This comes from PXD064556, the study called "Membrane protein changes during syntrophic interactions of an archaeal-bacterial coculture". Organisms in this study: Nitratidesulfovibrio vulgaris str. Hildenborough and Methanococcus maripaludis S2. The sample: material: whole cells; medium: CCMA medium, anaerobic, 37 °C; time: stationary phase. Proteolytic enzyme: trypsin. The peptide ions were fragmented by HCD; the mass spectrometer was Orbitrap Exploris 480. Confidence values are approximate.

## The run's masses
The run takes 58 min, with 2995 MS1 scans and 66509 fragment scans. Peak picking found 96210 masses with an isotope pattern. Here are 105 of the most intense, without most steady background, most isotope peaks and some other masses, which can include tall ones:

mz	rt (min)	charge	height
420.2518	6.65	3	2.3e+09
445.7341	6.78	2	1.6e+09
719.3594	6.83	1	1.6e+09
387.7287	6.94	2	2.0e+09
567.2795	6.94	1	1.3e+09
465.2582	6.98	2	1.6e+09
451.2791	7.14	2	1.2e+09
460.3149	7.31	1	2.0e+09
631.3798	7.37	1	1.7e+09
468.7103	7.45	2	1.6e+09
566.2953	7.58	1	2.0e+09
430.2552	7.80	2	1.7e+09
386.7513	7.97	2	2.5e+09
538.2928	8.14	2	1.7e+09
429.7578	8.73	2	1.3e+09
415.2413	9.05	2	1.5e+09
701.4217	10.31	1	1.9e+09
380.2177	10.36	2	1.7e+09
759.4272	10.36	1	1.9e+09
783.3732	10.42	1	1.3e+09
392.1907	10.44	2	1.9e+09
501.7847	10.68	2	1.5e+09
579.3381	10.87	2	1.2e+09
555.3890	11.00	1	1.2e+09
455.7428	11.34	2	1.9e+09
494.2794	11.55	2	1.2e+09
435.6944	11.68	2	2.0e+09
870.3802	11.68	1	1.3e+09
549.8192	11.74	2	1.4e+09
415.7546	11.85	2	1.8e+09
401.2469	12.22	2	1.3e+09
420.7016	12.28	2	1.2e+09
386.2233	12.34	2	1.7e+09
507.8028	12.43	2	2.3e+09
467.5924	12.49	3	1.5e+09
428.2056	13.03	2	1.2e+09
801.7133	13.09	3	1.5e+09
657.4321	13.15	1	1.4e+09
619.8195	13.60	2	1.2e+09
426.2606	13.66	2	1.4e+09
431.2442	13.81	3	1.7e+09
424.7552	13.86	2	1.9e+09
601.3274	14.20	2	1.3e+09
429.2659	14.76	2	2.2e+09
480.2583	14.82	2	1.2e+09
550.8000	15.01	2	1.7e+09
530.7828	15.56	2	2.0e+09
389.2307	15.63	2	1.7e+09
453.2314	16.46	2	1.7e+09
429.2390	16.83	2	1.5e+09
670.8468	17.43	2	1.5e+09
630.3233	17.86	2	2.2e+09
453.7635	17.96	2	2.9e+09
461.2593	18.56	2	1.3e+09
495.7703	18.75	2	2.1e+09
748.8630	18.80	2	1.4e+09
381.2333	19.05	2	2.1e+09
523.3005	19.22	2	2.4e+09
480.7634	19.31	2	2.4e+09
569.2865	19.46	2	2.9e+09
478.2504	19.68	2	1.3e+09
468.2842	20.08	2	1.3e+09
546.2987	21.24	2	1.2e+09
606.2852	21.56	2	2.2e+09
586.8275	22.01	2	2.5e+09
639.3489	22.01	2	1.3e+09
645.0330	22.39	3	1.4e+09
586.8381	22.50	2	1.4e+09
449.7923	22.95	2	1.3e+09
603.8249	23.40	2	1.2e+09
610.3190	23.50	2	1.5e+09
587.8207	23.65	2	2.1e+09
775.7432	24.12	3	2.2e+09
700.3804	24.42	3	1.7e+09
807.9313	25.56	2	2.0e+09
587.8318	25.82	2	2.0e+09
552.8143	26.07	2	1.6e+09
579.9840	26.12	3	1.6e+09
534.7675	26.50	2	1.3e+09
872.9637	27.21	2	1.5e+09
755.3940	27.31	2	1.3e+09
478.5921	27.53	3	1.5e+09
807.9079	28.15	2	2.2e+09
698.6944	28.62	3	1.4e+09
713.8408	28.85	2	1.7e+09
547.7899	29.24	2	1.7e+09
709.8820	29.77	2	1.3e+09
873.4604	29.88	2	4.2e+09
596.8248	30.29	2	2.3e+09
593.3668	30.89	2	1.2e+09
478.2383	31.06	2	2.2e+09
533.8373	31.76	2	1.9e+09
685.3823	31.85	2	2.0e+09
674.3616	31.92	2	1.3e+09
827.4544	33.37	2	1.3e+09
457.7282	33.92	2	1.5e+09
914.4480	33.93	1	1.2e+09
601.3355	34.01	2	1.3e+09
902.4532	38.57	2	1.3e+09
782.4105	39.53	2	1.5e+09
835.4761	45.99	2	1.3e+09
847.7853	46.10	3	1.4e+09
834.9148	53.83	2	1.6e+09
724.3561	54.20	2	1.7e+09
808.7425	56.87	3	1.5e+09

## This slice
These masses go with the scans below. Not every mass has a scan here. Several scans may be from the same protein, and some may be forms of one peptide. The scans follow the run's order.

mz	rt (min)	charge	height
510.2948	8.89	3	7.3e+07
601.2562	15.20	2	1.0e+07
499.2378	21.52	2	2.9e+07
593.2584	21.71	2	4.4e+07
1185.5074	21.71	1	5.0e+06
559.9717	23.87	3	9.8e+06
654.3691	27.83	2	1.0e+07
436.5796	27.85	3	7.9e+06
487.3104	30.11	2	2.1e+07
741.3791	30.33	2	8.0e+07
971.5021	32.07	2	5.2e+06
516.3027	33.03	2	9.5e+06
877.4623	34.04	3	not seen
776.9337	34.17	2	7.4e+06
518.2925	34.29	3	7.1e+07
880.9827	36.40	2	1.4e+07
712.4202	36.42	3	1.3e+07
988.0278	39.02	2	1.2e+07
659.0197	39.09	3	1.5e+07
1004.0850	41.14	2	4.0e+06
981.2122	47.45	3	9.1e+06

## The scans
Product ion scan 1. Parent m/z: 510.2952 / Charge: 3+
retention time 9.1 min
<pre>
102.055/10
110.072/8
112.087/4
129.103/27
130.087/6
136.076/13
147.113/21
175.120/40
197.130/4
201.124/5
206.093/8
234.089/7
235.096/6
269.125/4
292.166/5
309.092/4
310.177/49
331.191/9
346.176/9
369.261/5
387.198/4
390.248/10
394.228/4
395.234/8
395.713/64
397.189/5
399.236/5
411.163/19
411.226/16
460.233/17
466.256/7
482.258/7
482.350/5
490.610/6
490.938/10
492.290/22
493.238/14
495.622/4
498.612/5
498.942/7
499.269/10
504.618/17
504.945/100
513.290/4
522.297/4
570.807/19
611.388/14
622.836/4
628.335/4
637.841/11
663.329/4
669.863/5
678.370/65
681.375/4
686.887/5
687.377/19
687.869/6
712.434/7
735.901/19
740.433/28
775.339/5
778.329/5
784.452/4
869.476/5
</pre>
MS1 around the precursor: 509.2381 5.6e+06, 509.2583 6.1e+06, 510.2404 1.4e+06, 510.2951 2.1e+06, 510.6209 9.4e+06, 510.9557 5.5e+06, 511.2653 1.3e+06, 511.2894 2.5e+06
First choice: no confident match

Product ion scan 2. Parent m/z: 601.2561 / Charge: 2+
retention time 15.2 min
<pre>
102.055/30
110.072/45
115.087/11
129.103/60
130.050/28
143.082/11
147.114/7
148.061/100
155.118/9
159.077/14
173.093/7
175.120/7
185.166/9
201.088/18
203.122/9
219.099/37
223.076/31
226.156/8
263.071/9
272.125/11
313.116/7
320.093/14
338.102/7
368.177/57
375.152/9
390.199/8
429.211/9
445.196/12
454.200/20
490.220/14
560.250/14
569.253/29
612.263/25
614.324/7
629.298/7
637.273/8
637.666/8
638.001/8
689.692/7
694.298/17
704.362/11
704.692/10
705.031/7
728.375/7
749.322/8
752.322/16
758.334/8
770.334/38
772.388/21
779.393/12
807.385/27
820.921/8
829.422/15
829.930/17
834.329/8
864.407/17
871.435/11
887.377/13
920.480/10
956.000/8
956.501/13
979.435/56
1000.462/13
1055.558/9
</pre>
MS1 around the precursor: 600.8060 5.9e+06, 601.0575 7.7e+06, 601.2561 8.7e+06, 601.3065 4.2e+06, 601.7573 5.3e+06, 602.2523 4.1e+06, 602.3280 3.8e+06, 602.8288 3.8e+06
First choice: VMHPGDGLGDM(ox)G
Match probability: 0.99
Not ruled out: none in contention
Peak identities:
| m/z | ion |
|---|---|
| 368.177 | b3 |
| 979.435 | b10 |
| 110.072 | imm(H) |
| 770.334 | y9-64 |
| 223.076 | y2 |
| 569.253 | parent-64^2 |
| 807.385 | b8 |
| 694.298 | b7 |
| 864.407 | b9 |
| 490.220 | b10^2 |
| 159.077 | y2-64 |
| 320.093 | y3-18 |
| 779.393 | a8 |
| 203.122 | a2 |
| 834.329 | y9 |
| 637.273 | b6 |
| 338.102 | y3 |

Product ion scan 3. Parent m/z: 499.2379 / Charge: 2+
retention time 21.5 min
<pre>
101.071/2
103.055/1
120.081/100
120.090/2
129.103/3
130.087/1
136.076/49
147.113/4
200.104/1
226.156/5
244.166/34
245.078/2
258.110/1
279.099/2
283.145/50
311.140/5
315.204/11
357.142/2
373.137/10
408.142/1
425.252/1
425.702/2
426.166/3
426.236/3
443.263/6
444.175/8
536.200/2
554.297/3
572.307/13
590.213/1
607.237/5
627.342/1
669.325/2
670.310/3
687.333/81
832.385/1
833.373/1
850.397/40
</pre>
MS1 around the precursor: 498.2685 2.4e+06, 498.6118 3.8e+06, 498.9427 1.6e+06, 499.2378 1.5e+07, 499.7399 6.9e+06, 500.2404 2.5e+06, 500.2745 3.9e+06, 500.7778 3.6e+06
First choice: YFQSGHMK
Match probability: 0.40
Not ruled out: none in contention
Peak identities:
| m/z | ion |
|---|---|
| 120.081 | imm(F) |
| 687.333 | y6 |
| 283.145 | a2 |
| 136.076 | imm(Y) |
| 311.140 | b2 |
| 147.113 | y1 |
| 129.103 | y1-18 |
| 670.310 | y6-17 |
| 101.071 | imm(Q) |
| 669.325 | y6-18 |
| 130.087 | y1-17 |

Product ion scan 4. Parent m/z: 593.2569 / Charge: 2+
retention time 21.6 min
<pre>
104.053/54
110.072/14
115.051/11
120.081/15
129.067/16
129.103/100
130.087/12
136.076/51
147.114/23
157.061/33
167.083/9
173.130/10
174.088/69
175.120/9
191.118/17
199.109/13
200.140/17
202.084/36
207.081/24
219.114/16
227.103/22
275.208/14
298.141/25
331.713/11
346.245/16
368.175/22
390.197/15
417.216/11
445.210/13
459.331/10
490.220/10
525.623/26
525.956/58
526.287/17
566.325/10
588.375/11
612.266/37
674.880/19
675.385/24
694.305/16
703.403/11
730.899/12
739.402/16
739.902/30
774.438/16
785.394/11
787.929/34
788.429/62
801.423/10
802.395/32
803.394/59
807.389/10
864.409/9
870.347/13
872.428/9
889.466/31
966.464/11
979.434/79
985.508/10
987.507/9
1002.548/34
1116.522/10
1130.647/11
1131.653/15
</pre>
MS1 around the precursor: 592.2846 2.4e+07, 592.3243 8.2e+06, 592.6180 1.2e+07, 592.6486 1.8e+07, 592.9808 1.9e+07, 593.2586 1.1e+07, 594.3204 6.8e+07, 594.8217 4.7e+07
Relative to scan 2, the neutral mass is about 16.00 Da lighter. Recurring here: that scan's b3, b7, b8, b9, b10 and b10^2. Shifted by that mass: that scan's y2 to 207.081.
First choice: VMHPGDGLGDMG
Match probability: 0.90
Not ruled out: none in contention
Peak identities:
| m/z | ion |
|---|---|
| 979.434 | b10 |
| 104.053 | imm(M) |
| 207.081 | y2 |
| 368.175 | b3 |
| 694.305 | b7 |
| 110.072 | imm(H) |
| 807.389 | b8 |
| 490.220 | b10^2 |
| 864.409 | b9 |
Looks chimeric with: NSPEAFKLDADEIAKK [z=3] - y1 147.114, b2 202.084, y2 275.208, y3 346.245, y4 459.331, y5 588.375, y6 703.403, y7 774.438, y8 889.466, y9 1002.548, y10 1130.647

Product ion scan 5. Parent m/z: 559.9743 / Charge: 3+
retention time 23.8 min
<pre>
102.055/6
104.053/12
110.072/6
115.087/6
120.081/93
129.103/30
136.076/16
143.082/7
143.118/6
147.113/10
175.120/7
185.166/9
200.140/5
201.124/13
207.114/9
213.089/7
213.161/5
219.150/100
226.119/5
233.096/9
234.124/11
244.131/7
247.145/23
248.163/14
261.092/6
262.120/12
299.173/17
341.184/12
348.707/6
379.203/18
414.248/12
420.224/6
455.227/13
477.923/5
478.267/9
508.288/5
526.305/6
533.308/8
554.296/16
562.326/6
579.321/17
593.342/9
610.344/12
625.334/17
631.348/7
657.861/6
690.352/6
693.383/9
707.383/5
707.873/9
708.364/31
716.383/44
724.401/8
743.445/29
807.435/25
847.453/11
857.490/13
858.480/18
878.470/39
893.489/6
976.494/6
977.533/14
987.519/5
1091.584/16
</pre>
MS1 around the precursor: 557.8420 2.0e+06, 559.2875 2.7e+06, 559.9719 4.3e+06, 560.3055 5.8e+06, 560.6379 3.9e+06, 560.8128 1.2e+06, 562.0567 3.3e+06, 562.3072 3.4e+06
First choice: FVPDKNVAVETVMTK
Match probability: 0.99
Not ruled out: none in contention
Peak identities:
| m/z | ion |
|---|---|
| 219.150 | a2 |
| 120.081 | imm(F) |
| 716.383 | y13^2 |
| 878.470 | y8 |
| 708.364 | y6 |
| 129.103 | y1-18 |
| 807.435 | y7 |
| 247.145 | b2 |
| 379.203 | y3 |
| 625.334 | internal PDKNVA |
| 579.321 | y5 |
| 554.296 | parent-17^3 |
| 1091.584 | y10 |
| 248.163 | y2 |
| 977.533 | y9 |
| 201.124 | internal TV |
| 455.227 | internal PDKN |
| 104.053 | imm(M) |
| 341.184 | internal PDK |
| 610.344 | y11^2 |
| 147.113 | y1 |
| 707.873 | y13-17^2 |
| 478.267 | y4 |
| 233.096 | internal MT |
| 244.131 | internal DK |
| 213.089 | internal PD |
| 102.055 | imm(E) |
| 690.352 | y6-18 |
| 707.383 | y13-18^2 |
| 477.923 | y13^3 |

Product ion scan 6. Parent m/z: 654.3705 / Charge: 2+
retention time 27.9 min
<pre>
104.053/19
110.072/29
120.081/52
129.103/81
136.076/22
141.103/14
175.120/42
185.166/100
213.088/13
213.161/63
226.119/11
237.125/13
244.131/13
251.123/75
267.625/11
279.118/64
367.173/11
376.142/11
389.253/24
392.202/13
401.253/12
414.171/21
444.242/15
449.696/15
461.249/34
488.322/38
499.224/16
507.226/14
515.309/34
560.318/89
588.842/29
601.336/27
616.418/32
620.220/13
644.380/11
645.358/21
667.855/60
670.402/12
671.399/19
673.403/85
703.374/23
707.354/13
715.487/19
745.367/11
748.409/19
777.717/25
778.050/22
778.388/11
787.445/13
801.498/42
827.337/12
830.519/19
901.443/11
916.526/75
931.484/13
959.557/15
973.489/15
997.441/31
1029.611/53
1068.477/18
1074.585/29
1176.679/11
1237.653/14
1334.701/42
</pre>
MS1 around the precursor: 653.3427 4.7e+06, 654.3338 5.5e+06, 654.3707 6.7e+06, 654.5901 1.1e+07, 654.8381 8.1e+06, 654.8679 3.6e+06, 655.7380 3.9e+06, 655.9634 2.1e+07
First choice: MFLDKIVSAQR
Match probability: 0.90
Not ruled out: none in contention
Peak identities:
| m/z | ion |
|---|---|
| 560.318 | y5 |
| 673.403 | y6 |
| 916.526 | y8 |
| 251.123 | a2 |
| 279.118 | b2 |
| 1029.611 | y9 |
| 120.081 | imm(F) |
| 175.120 | y1 |
| 801.498 | y7 |
| 461.249 | y4 |
| 515.309 | y9^2 |
| 588.842 | y10^2 |
| 645.358 | parent-18^2 |
| 748.409 | b6 |
| 104.053 | imm(M) |
| 507.226 | b4 |
| 392.202 | b3 |
| 244.131 | internal DK |
| 401.253 | y7^2 |
| 1176.679 | y10 |
Looks chimeric with: IVAPDGSFGHEVAPYDEDVKVITR [z=4] - b2 213.161, y3 389.253, y4 488.322, y5 616.418, y6 715.487, y7 830.519, y8 959.557, y9 1074.585, y10 1237.653, y11 1334.701

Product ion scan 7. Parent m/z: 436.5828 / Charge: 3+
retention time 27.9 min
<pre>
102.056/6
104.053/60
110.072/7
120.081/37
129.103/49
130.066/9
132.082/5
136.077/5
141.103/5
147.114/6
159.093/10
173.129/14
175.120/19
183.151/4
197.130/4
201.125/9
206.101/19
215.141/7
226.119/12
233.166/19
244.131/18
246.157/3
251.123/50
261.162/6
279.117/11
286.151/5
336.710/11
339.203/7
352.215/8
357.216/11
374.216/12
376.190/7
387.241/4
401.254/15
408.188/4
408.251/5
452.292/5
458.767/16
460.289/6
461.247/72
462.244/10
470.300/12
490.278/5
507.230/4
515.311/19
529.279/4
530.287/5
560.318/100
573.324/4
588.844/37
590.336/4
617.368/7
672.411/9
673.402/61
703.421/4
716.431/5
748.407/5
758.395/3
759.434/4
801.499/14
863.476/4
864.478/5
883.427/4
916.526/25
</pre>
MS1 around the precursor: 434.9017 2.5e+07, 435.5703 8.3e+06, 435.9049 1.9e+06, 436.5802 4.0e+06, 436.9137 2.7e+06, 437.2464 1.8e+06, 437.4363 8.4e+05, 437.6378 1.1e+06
Same neutral mass as scan 6, at another charge and at about the same time. Recurring here: scan 6's y4, y5, y6, y7, y7^2, y8, y9^2 and y10^2.
First choice: MFLDKIVSAQR
Match probability: 0.90
Not ruled out: none in contention
Peak identities:
| m/z | ion |
|---|---|
| 560.318 | y5 |
| 461.247 | y4 |
| 673.402 | y6 |
| 104.053 | imm(M) |
| 251.123 | a2 |
| 120.081 | imm(F) |
| 588.844 | y10^2 |
| 916.526 | y8 |
| 175.120 | y1 |
| 515.311 | y9^2 |
| 233.166 | internal FL-28 |
| 244.131 | internal DK |
| 458.767 | y8^2 |
| 401.254 | y7^2 |
| 801.499 | y7 |
| 470.300 | internal LDKI |
| 374.216 | y3 |
| 357.216 | internal LDK |
| 279.117 | b2 |
| 376.190 | internal FLD |
| 261.162 | internal FL |
| 286.151 | y2-17 |
| 748.407 | b6 |
| 507.230 | b4 |

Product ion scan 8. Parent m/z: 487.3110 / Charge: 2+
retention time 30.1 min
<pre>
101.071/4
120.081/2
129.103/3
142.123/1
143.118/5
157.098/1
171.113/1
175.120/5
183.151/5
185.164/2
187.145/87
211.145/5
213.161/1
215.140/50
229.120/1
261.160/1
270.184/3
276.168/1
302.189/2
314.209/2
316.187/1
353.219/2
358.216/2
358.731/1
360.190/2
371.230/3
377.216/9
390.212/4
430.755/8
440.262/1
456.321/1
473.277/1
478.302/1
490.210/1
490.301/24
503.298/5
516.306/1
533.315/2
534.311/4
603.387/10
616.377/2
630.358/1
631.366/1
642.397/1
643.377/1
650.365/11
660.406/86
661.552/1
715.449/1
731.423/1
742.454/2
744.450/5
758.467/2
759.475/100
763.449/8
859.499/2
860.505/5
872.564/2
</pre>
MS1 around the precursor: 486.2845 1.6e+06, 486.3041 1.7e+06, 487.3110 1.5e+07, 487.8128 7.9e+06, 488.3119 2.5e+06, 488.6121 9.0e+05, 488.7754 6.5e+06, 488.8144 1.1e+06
First choice: TLVGILTTR
Match probability: 0.99
Not ruled out: none in contention
Peak identities:
| m/z | ion |
|---|---|
| 759.475 | y7 |
| 187.145 | a2 |
| 660.406 | y6 |
| 215.140 | b2 |
| 490.301 | y4 |
| 603.387 | y5 |
| 377.216 | y3 |
| 143.118 | internal GI-28 |
| 175.120 | y1 |
| 371.230 | b4 |
| 129.103 | internal VG-28 |
| 270.184 | internal LVG |
| 314.209 | b3 |
| 185.164 | internal LV-28 |
| 742.454 | y7-17 |
| 872.564 | y8 |
| 360.190 | y3-17 |
| 353.219 | b4-18 |
| 213.161 | internal LV |
| 473.277 | y4-17 |
| 171.113 | internal GI |
| 276.168 | y2 |
| 478.302 | parent-18^2 |
| 642.397 | y6-18 |
| 157.098 | internal VG |
| 643.377 | y6-17 |
| 316.187 | internal LTT |
Looks chimeric with: IPLFIGSAR [z=2] - b2 211.145, y4 390.212, y5 503.298, y6 650.365, y7 763.449, y8 860.505

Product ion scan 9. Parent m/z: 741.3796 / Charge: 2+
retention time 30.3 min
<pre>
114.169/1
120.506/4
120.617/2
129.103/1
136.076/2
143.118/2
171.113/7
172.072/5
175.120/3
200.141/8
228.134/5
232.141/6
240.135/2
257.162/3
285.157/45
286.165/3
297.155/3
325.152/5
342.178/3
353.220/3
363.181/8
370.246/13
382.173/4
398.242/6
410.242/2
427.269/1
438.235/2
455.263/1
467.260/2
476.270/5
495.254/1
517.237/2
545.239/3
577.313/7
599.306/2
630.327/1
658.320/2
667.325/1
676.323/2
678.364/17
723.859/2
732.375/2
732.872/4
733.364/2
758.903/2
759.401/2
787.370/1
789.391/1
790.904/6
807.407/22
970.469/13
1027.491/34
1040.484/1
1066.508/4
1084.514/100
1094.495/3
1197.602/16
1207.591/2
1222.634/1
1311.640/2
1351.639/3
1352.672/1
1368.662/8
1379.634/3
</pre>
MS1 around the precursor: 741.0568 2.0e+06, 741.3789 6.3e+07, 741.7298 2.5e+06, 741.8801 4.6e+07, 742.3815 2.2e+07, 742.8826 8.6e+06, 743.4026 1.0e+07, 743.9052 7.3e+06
First choice: IGNLGGYETTLMGR
Match probability: 0.99
Not ruled out: none in contention
Peak identities:
| m/z | ion |
|---|---|
| 1084.514 | y10 |
| 285.157 | b3 |
| 1027.491 | y9 |
| 807.407 | y7 |
| 678.364 | y6 |
| 1197.602 | y11 |
| 970.469 | y8 |
| 370.246 | a4 |
| 1368.662 | y13 |
| 363.181 | y3 |
| 200.141 | internal NL-28 |
| 171.113 | b2 |
| 577.313 | y5 |
| 232.141 | y2 |
| 398.242 | b4 |
| 228.134 | internal NL |
| 172.072 | internal GN |
| 476.270 | y4 |
| 732.872 | parent-17^2 |
| 1066.508 | y10-18 |
| 342.178 | internal GNLG |
| 257.162 | a3 |
| 175.120 | y1 |
| 1351.639 | y13-17 |
| 438.235 | b5-17 |
| 658.320 | b7-17 |
| 599.306 | y11^2 |
| 1311.640 | y12 |
| 136.076 | imm(Y) |
| 143.118 | a2 |
| 676.323 | y13-17^2 |
| 732.375 | parent-18^2 |
| 789.391 | y7-18 |
| 427.269 | a5 |
| 455.263 | b5 |
| 495.254 | b6-17 |
| 787.370 | b8-17 |

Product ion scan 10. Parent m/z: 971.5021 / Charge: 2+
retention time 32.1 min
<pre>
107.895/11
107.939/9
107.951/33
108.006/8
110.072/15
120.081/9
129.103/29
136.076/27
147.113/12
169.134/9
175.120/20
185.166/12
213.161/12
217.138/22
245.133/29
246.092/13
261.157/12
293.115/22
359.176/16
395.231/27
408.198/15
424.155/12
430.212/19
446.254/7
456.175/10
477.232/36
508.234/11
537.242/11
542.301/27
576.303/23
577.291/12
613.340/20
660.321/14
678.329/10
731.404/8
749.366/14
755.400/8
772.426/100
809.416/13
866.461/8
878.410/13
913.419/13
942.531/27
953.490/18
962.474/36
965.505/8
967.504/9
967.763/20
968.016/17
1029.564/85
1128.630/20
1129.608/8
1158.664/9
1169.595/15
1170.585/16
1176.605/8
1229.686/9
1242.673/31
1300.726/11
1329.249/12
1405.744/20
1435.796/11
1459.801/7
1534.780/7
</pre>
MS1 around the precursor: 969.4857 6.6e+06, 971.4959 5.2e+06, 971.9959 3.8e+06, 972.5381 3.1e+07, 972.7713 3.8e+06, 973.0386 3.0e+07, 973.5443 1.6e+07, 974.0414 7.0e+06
First choice: IMYEYNVSGLPVVSENK
Match probability: 0.90
Not ruled out: none in contention
Peak identities:
| m/z | ion |
|---|---|
| 772.426 | y7 |
| 1029.564 | y10 |
| 477.232 | y4 |
| 1242.673 | y12 |
| 245.133 | b2 |
| 129.103 | y1-18 |
| 942.531 | y9 |
| 136.076 | imm(Y) |
| 576.303 | y5 |
| 217.138 | a2 |
| 293.115 | internal YE |
| 1405.744 | y13 |
| 1128.630 | y11 |
| 408.198 | b3 |
| 913.419 | b7 |
| 147.113 | y1 |
| 424.155 | internal MYE |
| 261.157 | y2 |
| 537.242 | b4 |
| 755.400 | y7-17 |
| 1534.780 | y14 |

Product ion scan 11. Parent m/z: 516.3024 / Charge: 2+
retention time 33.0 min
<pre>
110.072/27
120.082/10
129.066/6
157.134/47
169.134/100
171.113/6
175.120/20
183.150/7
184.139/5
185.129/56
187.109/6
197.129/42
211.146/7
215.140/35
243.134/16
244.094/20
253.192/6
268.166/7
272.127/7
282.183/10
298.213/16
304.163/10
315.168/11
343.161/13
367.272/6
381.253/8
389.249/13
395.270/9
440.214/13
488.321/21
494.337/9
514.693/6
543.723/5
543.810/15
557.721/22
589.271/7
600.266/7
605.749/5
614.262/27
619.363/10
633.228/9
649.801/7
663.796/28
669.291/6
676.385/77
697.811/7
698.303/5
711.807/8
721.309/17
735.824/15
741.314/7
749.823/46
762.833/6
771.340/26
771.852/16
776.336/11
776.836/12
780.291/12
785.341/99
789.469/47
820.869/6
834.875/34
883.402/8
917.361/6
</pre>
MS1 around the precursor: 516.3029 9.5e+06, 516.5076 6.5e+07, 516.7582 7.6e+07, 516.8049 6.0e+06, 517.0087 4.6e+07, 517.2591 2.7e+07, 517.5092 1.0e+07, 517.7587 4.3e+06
First choice: ELLGMVTLR
Match probability: 0.99
Not ruled out: none in contention
Peak identities:
| m/z | ion |
|---|---|
| 676.385 | y6 |
| 789.469 | y7 |
| 215.140 | a2 |
| 488.321 | y4 |
| 175.120 | y1 |
| 243.134 | b2 |
| 389.249 | y3 |
| 619.363 | y5 |

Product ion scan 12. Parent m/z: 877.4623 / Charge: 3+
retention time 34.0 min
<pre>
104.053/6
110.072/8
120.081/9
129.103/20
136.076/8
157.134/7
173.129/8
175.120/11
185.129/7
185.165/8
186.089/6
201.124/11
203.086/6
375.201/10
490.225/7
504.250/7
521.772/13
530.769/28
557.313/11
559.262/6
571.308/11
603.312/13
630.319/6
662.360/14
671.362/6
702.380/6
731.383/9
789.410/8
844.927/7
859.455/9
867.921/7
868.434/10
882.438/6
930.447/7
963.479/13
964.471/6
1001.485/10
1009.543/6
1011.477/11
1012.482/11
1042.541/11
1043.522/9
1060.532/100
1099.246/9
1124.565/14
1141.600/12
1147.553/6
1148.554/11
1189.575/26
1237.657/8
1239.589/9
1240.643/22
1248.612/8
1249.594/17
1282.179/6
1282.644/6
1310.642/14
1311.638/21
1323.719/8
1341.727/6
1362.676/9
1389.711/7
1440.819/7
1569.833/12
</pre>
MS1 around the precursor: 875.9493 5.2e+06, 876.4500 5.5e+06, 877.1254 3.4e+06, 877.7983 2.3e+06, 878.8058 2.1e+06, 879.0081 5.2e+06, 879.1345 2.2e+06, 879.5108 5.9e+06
First choice: MAENLVIRDVVTVEPSSSVLDAER as its M+1 isotope
Match probability: 0.99
Not ruled out: none in contention
Peak identities:
| m/z | ion |
|---|---|
| 1060.532 | y10 |
| 530.769 | y10^2 |
| 1189.575 | y11 |
| 662.360 | b12-18^2 |
| 963.479 | y9 |
| 521.772 | b9^2 |
| 603.312 | y5 |
| 1569.833 | b14 |
| 1141.600 | b10 |
| 1042.541 | b9 |
| 201.124 | internal VT |
| 175.120 | y1 |
| 571.308 | b10^2 |
| 375.201 | y3 |
| 789.410 | y7 |
| 1323.719 | b12-18 |
| 173.129 | internal VT-28 |
| 490.225 | y4 |
| 1341.727 | b12 |
| 559.262 | b5 |
| 702.380 | y6 |
| 104.053 | imm(M) |
| 671.362 | b12^2 |
| 203.086 | b2 |

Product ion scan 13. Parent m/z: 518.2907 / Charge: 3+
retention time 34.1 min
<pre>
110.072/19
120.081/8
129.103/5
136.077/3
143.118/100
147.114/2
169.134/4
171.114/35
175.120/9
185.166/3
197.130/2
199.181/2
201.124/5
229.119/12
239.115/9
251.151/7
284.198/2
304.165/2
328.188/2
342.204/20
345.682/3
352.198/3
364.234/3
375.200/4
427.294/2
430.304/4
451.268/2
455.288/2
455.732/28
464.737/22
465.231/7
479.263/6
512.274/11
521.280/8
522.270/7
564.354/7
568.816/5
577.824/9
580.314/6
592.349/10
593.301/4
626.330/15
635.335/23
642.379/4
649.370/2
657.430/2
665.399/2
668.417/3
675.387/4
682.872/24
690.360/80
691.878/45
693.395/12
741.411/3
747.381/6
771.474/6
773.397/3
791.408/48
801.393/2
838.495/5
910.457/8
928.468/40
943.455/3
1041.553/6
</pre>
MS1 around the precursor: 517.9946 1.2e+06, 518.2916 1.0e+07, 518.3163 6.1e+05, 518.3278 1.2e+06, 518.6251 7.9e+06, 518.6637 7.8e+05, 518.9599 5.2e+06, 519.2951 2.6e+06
First choice: AVLDLLHTPAFAER
Match probability: 0.99
Not ruled out: none in contention
Peak identities:
| m/z | ion |
|---|---|
| 143.118 | a2 |
| 690.360 | y6 |
| 791.408 | y7 |
| 691.878 | y12^2 |
| 928.468 | y8 |
| 171.114 | b2 |
| 455.732 | y8-18^2 |
| 682.872 | y12-18^2 |
| 635.335 | y11^2 |
| 464.737 | y8^2 |
| 342.204 | internal LDL |
| 110.072 | imm(H) |
| 626.330 | y11-18^2 |
| 229.119 | internal LD |
| 239.115 | internal HT |
| 175.120 | y1 |
| 577.824 | y10^2 |
| 521.280 | y9^2 |
| 910.457 | y8-18 |
| 120.081 | imm(F) |
| 251.151 | internal LH |
| 522.270 | y4 |
| 1041.553 | y9 |
| 479.263 | internal DLLH |
| 568.816 | y10-18^2 |
| 201.124 | internal LD-28 |
| 593.301 | y5 |
| 375.200 | y3 |
| 364.234 | internal LLH |
| 741.411 | y13^2 |
| 345.682 | y6^2 |
| 352.198 | internal LHT |
| 773.397 | y7-18 |
| 284.198 | b3 |
| 328.188 | internal VLD |
| 455.288 | internal LDLL |
| 304.165 | y2 |

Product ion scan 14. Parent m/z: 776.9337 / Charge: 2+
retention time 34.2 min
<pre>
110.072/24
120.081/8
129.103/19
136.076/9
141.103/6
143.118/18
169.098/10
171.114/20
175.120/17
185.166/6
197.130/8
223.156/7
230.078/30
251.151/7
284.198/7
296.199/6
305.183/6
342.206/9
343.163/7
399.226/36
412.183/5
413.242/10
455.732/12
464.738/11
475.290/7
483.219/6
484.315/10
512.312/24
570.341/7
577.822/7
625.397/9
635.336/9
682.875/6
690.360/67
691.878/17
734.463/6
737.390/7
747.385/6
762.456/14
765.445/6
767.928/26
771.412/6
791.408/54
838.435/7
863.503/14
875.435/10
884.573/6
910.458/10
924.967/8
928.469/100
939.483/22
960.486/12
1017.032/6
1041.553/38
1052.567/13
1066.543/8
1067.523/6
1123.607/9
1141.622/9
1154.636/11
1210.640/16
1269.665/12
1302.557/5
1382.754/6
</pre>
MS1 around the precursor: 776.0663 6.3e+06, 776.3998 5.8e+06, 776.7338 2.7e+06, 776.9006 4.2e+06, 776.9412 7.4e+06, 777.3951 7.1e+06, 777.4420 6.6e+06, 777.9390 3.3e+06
The same neutral mass as scan 13, at another charge and at about the same time. Recurring here: scan 13's y6, y7, y8, y8^2, y9, y10^2, y11^2 and y12^2.
First choice: AVLDLLHTPAFAER
Match probability: 0.99
Not ruled out: none in contention
Peak identities:
| m/z | ion |
|---|---|
| 928.469 | y8 |
| 690.360 | y6 |
| 791.408 | y7 |
| 1041.553 | y9 |
| 399.226 | b4 |
| 767.928 | parent-18^2 |
| 110.072 | imm(H) |
| 512.312 | b5 |
| 171.114 | b2 |
| 143.118 | a2 |
| 691.878 | y12^2 |
| 175.120 | y1 |
| 762.456 | b7 |
| 863.503 | b8 |
| 1269.665 | y11 |
| 455.732 | y8-18^2 |
| 464.738 | y8^2 |
| 1154.636 | y10 |
| 484.315 | a5 |
| 169.098 | internal PA |
| 910.458 | y8-18 |
| 635.336 | y11^2 |
| 342.206 | internal LDL |
| 625.397 | b6 |
| 120.081 | imm(F) |
| 223.156 | internal LH-28 |
| 251.151 | internal LH |
| 577.822 | y10^2 |
| 284.198 | b3 |
| 1382.754 | y12 |
| 141.103 | internal PA-28 |
| 734.463 | a7 |
| 682.875 | y12-18^2 |
Looks chimeric with: DNISAITTFDGITGK [z=2] - b2 230.078, y3 305.183, b3 343.163, y5 475.290, y7 737.390, y8 838.435, y9 939.483, y10 1052.567, y11 1123.607, y12 1210.640

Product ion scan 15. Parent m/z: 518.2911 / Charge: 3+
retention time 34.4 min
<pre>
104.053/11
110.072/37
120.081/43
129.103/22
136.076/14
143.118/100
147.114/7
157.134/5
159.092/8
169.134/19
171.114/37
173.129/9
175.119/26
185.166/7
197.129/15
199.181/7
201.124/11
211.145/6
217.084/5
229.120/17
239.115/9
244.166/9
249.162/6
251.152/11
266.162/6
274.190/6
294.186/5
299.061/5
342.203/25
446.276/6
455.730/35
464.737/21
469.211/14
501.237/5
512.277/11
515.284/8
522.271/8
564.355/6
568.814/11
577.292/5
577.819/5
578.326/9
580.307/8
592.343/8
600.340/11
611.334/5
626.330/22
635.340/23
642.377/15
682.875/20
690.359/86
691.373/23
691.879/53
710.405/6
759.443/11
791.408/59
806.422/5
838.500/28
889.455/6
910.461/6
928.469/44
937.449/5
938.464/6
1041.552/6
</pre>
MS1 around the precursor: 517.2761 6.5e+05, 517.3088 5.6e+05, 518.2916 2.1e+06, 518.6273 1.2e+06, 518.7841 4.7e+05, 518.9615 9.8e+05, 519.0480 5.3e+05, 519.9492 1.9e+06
The same precursor as scan 13 and at about the same time. The peaks in common include scan 13's y6, y7, y8, y8^2, y9, y10^2, y11^2 and y12^2.
First choice: AVLDLLHTPAFAER
Match probability: 0.99
Not ruled out: none in contention
Peak identities:
| m/z | ion |
|---|---|
| 143.118 | a2 |
| 690.359 | y6 |
| 791.408 | y7 |
| 691.879 | y12^2 |
| 928.469 | y8 |
| 120.081 | imm(F) |
| 110.072 | imm(H) |
| 171.114 | b2 |
| 455.730 | y8-18^2 |
| 175.119 | y1 |
| 342.203 | internal LDL |
| 635.340 | y11^2 |
| 626.330 | y11-18^2 |
| 464.737 | y8^2 |
| 682.875 | y12-18^2 |
| 229.120 | internal LD |
| 568.814 | y10-18^2 |
| 201.124 | internal LD-28 |
| 251.152 | internal LH |
| 239.115 | internal HT |
| 522.271 | y4 |
| 1041.552 | y9 |
| 910.461 | y8-18 |
| 577.819 | y10^2 |

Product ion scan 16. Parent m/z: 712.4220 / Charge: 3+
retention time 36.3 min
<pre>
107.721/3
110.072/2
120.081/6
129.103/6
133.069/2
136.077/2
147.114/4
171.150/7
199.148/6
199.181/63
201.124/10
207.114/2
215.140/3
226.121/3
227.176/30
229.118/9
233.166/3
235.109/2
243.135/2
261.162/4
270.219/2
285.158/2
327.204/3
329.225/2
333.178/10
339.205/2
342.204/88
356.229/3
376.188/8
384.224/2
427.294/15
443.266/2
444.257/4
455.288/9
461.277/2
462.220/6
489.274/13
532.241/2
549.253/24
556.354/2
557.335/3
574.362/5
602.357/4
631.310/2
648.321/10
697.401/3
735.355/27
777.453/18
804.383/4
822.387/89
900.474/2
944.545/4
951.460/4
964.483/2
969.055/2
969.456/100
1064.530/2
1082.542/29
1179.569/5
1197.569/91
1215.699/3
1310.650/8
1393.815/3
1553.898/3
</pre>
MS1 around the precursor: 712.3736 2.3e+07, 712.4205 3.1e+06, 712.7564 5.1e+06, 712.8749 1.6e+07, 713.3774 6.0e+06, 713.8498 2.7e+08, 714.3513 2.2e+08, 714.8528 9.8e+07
First choice: VVAGVGVPQLTAVAEVAEVAKK
Match probability: 0.90
Not ruled out: none in contention
Peak identities:
| m/z | ion |
|---|---|
| 777.453 | y15^2 |
| 171.150 | a2 |
| 129.103 | y1-18 |
| 199.148 | b2 |
| 574.362 | y5 |
| 944.545 | y9 |
| 147.114 | y1 |
| 1553.898 | y15 |
| 1215.699 | y12 |
| 327.204 | b4 |
| 557.335 | y5-17 |
| 969.055 | y20^2 |
| 556.354 | y5-18 |
Looks chimeric with: LLDLFSSVSEGEK [z=2] - b2 227.176, y3 333.178, b3 342.204, b4 455.288, y4 462.220, y5 549.253, b5 602.357, y6 648.321, y7 735.355, y8 822.387, y9 969.456, y10 1082.542, y11 1197.569, y12 1310.650

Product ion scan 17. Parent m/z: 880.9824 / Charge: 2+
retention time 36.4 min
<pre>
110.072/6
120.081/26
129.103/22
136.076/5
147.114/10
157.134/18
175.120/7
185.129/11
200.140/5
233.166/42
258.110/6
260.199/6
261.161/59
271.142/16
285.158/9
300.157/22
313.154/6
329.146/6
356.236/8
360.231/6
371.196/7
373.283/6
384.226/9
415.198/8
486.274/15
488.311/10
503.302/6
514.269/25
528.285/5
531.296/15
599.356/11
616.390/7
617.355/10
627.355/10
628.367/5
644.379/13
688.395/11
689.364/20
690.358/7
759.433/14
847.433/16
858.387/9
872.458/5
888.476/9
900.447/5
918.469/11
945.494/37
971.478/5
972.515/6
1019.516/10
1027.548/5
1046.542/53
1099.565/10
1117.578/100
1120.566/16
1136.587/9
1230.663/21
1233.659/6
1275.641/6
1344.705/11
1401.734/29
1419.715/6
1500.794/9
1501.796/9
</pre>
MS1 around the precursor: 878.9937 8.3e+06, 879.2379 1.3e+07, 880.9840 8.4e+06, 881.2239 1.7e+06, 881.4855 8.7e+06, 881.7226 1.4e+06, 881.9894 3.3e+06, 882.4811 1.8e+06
First choice: LFVGNIATGEAAEDLIK
Match probability: 0.99
Not ruled out: none in contention
Peak identities:
| m/z | ion |
|---|---|
| 1117.578 | y11 |
| 261.161 | b2 |
| 1046.542 | y10 |
| 233.166 | a2 |
| 945.494 | y9 |
| 1401.734 | y14 |
| 120.081 | imm(F) |
| 514.269 | b5-17 |
| 129.103 | y1-18 |
| 1230.663 | y12 |
| 157.134 | internal IA-28 |
| 271.142 | internal VGN |
| 531.296 | b5 |
| 759.433 | y7 |
| 644.379 | b6 |
| 688.395 | y6 |
| 1344.705 | y13 |
| 185.129 | internal IA |
| 627.355 | b6-17 |
| 617.355 | y5 |
| 488.311 | y4 |
| 147.114 | y1 |
| 1099.565 | y11-18 |
| 1501.796 | y15+i |
| 285.158 | internal GNI |
| 888.476 | y8 |
| 384.226 | internal VGNI |
| 1500.794 | y15 |
| 616.390 | a6 |
| 258.110 | internal GEA |
| 373.283 | y3 |
| 329.146 | internal GEAA |
| 360.231 | b3 |
| 503.302 | a5 |
| 260.199 | y2 |
| 872.458 | parent-17^2 |

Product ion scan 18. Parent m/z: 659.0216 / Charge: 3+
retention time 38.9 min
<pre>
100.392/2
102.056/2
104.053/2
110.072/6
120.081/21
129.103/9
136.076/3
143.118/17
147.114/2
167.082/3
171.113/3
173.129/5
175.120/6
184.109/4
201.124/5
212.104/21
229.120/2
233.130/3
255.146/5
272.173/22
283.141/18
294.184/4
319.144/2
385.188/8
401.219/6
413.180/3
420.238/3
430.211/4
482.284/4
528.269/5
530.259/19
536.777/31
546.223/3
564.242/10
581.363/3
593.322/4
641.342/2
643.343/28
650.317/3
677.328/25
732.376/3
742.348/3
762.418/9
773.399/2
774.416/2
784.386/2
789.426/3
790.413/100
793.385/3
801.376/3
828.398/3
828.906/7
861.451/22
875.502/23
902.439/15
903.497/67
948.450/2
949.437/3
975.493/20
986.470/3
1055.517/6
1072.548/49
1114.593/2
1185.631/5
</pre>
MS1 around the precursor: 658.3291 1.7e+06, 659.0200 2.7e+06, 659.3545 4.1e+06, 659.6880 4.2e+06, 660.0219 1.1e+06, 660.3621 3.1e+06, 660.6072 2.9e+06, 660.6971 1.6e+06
First choice: ERYDLLIPNAFLEEPR
Match probability: 0.99
Not ruled out: none in contention
Peak identities:
| m/z | ion |
|---|---|
| 790.413 | b6 |
| 903.497 | b7 |
| 1072.548 | y9 |
| 536.777 | y9^2 |
| 643.343 | y5 |
| 677.328 | b5 |
| 875.502 | a7 |
| 272.173 | y2 |
| 861.451 | y7 |
| 120.081 | imm(F) |
| 212.104 | internal PN |
| 975.493 | y8 |
| 530.259 | y4 |
| 283.141 | internal PNA |
| 564.242 | b4 |
| 762.418 | a6 |
| 1055.517 | y9-17 |
| 401.219 | y3 |
| 175.120 | y1 |
| 1185.631 | b10 |
| 201.124 | internal DL-28 |
| 255.146 | y2-17 |
| 593.322 | b10^2 |
| 184.109 | internal PN-28 |
| 430.211 | internal PNAF |
| 136.076 | imm(Y) |
| 102.056 | a1 |
| 641.342 | y11-17^2 |
| 1114.593 | b9 |
| 229.120 | internal DL |

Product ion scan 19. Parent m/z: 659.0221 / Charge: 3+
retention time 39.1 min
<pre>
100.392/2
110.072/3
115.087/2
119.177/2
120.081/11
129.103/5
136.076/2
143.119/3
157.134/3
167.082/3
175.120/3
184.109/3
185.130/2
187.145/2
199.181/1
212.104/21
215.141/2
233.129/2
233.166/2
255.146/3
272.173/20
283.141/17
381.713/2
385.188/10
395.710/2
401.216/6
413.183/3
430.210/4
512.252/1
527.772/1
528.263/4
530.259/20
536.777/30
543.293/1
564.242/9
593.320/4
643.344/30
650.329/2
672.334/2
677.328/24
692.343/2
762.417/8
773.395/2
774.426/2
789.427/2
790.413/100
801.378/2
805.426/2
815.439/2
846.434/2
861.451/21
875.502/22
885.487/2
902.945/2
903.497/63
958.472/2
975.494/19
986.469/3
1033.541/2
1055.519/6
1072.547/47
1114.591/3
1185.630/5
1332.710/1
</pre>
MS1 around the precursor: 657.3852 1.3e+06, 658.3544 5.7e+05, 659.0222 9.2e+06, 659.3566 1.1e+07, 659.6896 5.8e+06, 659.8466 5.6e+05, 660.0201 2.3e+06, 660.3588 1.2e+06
Same precursor as scan 18 and at about the same time. The peaks in common include that scan's y2, y3, y4, y5, y7, y8, y9 and y9^2.
First choice: ERYDLLIPNAFLEEPR
Match probability: 0.99
Not ruled out: none in contention
Peak identities:
| m/z | ion |
|---|---|
| 790.413 | b6 |
| 903.497 | b7 |
| 1072.547 | y9 |
| 643.344 | y5 |
| 536.777 | y9^2 |
| 677.328 | b5 |
| 875.502 | a7 |
| 861.451 | y7 |
| 212.104 | internal PN |
| 272.173 | y2 |
| 530.259 | y4 |
| 975.494 | y8 |
| 283.141 | internal PNA |
| 120.081 | imm(F) |
| 564.242 | b4 |
| 762.417 | a6 |
| 401.216 | y3 |
| 1055.519 | y9-17 |
| 1185.630 | b10 |
| 430.210 | internal PNAF |
| 528.263 | y9-17^2 |
| 593.320 | b10^2 |
| 255.146 | y2-17 |
| 175.120 | y1 |
| 184.109 | internal PN-28 |
| 1114.591 | b9 |
| 136.076 | imm(Y) |
| 395.710 | b6^2 |
| 672.334 | internal PNAFLE |
| 885.487 | b7-18 |
| 958.472 | y8-17 |
| 1332.710 | b11 |
| 512.252 | y4-18 |
| 543.293 | internal PNAFL |
| 527.772 | y9-18^2 |

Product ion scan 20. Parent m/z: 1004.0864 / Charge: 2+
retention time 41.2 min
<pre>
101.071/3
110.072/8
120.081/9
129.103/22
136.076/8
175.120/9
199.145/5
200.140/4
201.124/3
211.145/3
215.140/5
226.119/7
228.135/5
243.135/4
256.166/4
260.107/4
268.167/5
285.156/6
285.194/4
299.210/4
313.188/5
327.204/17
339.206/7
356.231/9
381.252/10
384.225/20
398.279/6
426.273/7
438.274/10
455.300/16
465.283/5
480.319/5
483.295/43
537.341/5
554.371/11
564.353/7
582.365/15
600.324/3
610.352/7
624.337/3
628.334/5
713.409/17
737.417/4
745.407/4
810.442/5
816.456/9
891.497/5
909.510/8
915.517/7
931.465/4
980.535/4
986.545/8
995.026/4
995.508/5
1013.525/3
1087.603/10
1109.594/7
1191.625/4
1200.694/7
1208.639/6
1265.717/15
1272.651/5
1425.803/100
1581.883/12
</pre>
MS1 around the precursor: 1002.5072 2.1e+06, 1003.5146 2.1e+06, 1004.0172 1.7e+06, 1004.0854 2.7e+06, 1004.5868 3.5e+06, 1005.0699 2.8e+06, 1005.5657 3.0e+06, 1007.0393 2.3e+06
Relative to scan 16, the neutral mass is about 128.09 Da lighter. Recurring here: scan 16's b2 and b4. Moved by the same mass, divided by the ion's charge: scan 16's y9 to 816.456 (y8 here), y12 to 1087.603 (y11 here), y15 to 1425.803 (y14 here), y15^2 to 713.409 (y14^2 here).
First choice: VVAGVGVPQLTAVAEVAEVAK
Match probability: 0.98
Not ruled out: none in contention
Peak identities:
| m/z | ion |
|---|---|
| 1425.803 | y14 |
| 483.295 | b6 |
| 129.103 | y1-18 |
| 713.409 | y14^2 |
| 327.204 | b4 |
| 455.300 | a6 |
| 582.365 | b7 |
| 1581.883 | y16 |
| 554.371 | a7 |
| 438.274 | internal VPQL |
| 1087.603 | y11 |
| 816.456 | y8 |
| 986.545 | y10 |
| 915.517 | y9 |
| 426.273 | b5 |
| 564.353 | b7-18 |
| 1200.694 | y12 |
| 226.119 | internal PQ |
| 339.206 | internal PQL |
| 285.156 | internal AGVG |
| 398.279 | a5 |
| 228.135 | internal VAG |
| 313.188 | internal GVGV |
| 465.283 | b6-18 |
| 199.145 | b2 |
| 215.140 | internal LT |
| 299.210 | y3-18 |
| 745.407 | y7 |
| 256.166 | internal VGV |
| 200.140 | y2-18 |
| 101.071 | imm(Q) |
| 201.124 | y2-17 |

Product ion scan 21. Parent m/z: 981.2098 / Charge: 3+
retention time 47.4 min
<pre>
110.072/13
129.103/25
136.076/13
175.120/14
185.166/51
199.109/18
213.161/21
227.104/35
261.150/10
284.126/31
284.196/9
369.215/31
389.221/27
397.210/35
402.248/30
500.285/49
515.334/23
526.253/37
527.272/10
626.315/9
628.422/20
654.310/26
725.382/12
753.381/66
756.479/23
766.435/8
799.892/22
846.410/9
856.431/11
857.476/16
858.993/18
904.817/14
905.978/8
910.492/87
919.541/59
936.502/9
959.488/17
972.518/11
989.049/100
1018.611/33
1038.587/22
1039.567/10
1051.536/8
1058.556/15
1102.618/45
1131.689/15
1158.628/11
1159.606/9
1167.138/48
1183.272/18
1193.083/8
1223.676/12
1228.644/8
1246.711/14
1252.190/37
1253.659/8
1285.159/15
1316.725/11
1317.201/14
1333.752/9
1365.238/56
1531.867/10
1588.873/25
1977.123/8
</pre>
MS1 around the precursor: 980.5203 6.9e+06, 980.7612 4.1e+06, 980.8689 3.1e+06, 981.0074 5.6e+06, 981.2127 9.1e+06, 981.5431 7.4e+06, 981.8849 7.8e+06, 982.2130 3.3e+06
First choice: LVPEGIEGAVPYKGPTSDIVYQLIGGLR
Match probability: 0.99
Not ruled out: none in contention
Peak identities:
| m/z | ion |
|---|---|
| 989.049 | y18^2 |
| 910.492 | y26^3 |
| 919.541 | y8 |
| 1365.238 | y26^2 |
| 185.166 | a2 |
| 1167.138 | y22^2 |
| 1102.618 | y21^2 |
| 1252.190 | y24^2 |
| 526.253 | internal PEGIE |
| 397.210 | internal PEGI |
| 227.104 | internal PE |
| 1018.611 | y9 |
| 284.126 | internal PEG |
| 402.248 | y4 |
| 389.221 | internal PYK |
| 1588.873 | y15 |
| 515.334 | y5 |
| 756.479 | y7 |
| 1038.587 | y19^2 |
| 213.161 | b2 |
| 628.422 | y6 |
| 858.993 | y16^2 |
| 199.109 | internal PT |
| 1131.689 | y10 |
| 175.120 | y1 |
| 1246.711 | y11 |
| 136.076 | imm(Y) |
| 1223.676 | y23^2 |
| 1316.725 | y25^2 |
| 1158.628 | y22-17^2 |
| 1531.867 | y14 |
| 284.196 | internal LIG |
| 1333.752 | y12 |
| 766.435 | y14^2 |
| 905.978 | b18^2 |

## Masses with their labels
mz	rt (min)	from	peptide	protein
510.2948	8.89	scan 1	unknown	-
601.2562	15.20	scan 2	VMHPGDGLGDM(ox)G	moeA
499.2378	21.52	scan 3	YFQSGHMK (only a guess)	Inosine-5'-monophosphate dehydrogenase (A0A2L1CAG7), if the peptide is right
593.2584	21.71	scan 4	VMHPGDGLGDMG	moeA
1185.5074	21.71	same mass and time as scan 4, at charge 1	VMHPGDGLGDMG	moeA
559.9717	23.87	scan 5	FVPDKNVAVETVMTK	Inosine-5'-monophosphate dehydrogenase (A0A2L1CAG7)
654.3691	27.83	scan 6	MFLDKIVSAQR	Inosine-5'-monophosphate dehydrogenase (A0A2L1CAG7)
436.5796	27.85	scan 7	MFLDKIVSAQR	Inosine-5'-monophosphate dehydrogenase (A0A2L1CAG7)
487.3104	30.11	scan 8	TLVGILTTR	Inosine-5'-monophosphate dehydrogenase (A0A2L1CAG7)
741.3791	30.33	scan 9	IGNLGGYETTLMGR	moeA
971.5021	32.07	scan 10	IMYEYNVSGLPVVSENK	Inosine-5'-monophosphate dehydrogenase (A0A2L1CAG7)
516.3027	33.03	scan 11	ELLGMVTLR	Inosine-5'-monophosphate dehydrogenase (A0A2L1CAG7)
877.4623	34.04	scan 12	MAENLVIRDVVTVEPSSSVLDAER as its M+1 isotope	Inosine-5'-monophosphate dehydrogenase (A0A2L1CAG7)
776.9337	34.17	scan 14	AVLDLLHTPAFAER	moeA
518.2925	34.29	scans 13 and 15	AVLDLLHTPAFAER	moeA
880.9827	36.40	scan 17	LFVGNIATGEAAEDLIK	Inosine-5'-monophosphate dehydrogenase (A0A2L1CAG7)
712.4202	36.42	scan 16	VVAGVGVPQLTAVAEVAEVAKK	Inosine-5'-monophosphate dehydrogenase (A0A2L1CAG7)
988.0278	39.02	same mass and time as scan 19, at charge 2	ERYDLLIPNAFLEEPR	moeA
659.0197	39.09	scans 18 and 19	ERYDLLIPNAFLEEPR	moeA
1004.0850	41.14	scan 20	VVAGVGVPQLTAVAEVAEVAK	Inosine-5'-monophosphate dehydrogenase (A0A2L1CAG7)
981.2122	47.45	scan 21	LVPEGIEGAVPYKGPTSDIVYQLIGGLR	Inosine-5'-monophosphate dehydrogenase (A0A2L1CAG7)

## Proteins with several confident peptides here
- Scans 2, 4, 9, 13, 14, 15, 18 and 19: 4 peptides of Molybdopterin molybdenumtransferase (moeA, Q726W6, Nitratidesulfovibrio vulgaris). These scans cover residues 593-608 and 611-650 of its 650 residues.
- Scans 5, 6, 7, 8, 10, 11, 12, 16, 17, 20 and 21: 10 peptides of Inosine-5'-monophosphate dehydrogenase (guaB_3, A0A2L1CAG7, Methanococcus maripaludis). These scans cover residues 1-11, 91-140, 144-158, 193-201, 275-291, 311-332 and 418-445 of its 496 residues. Scan 3 may belong here too.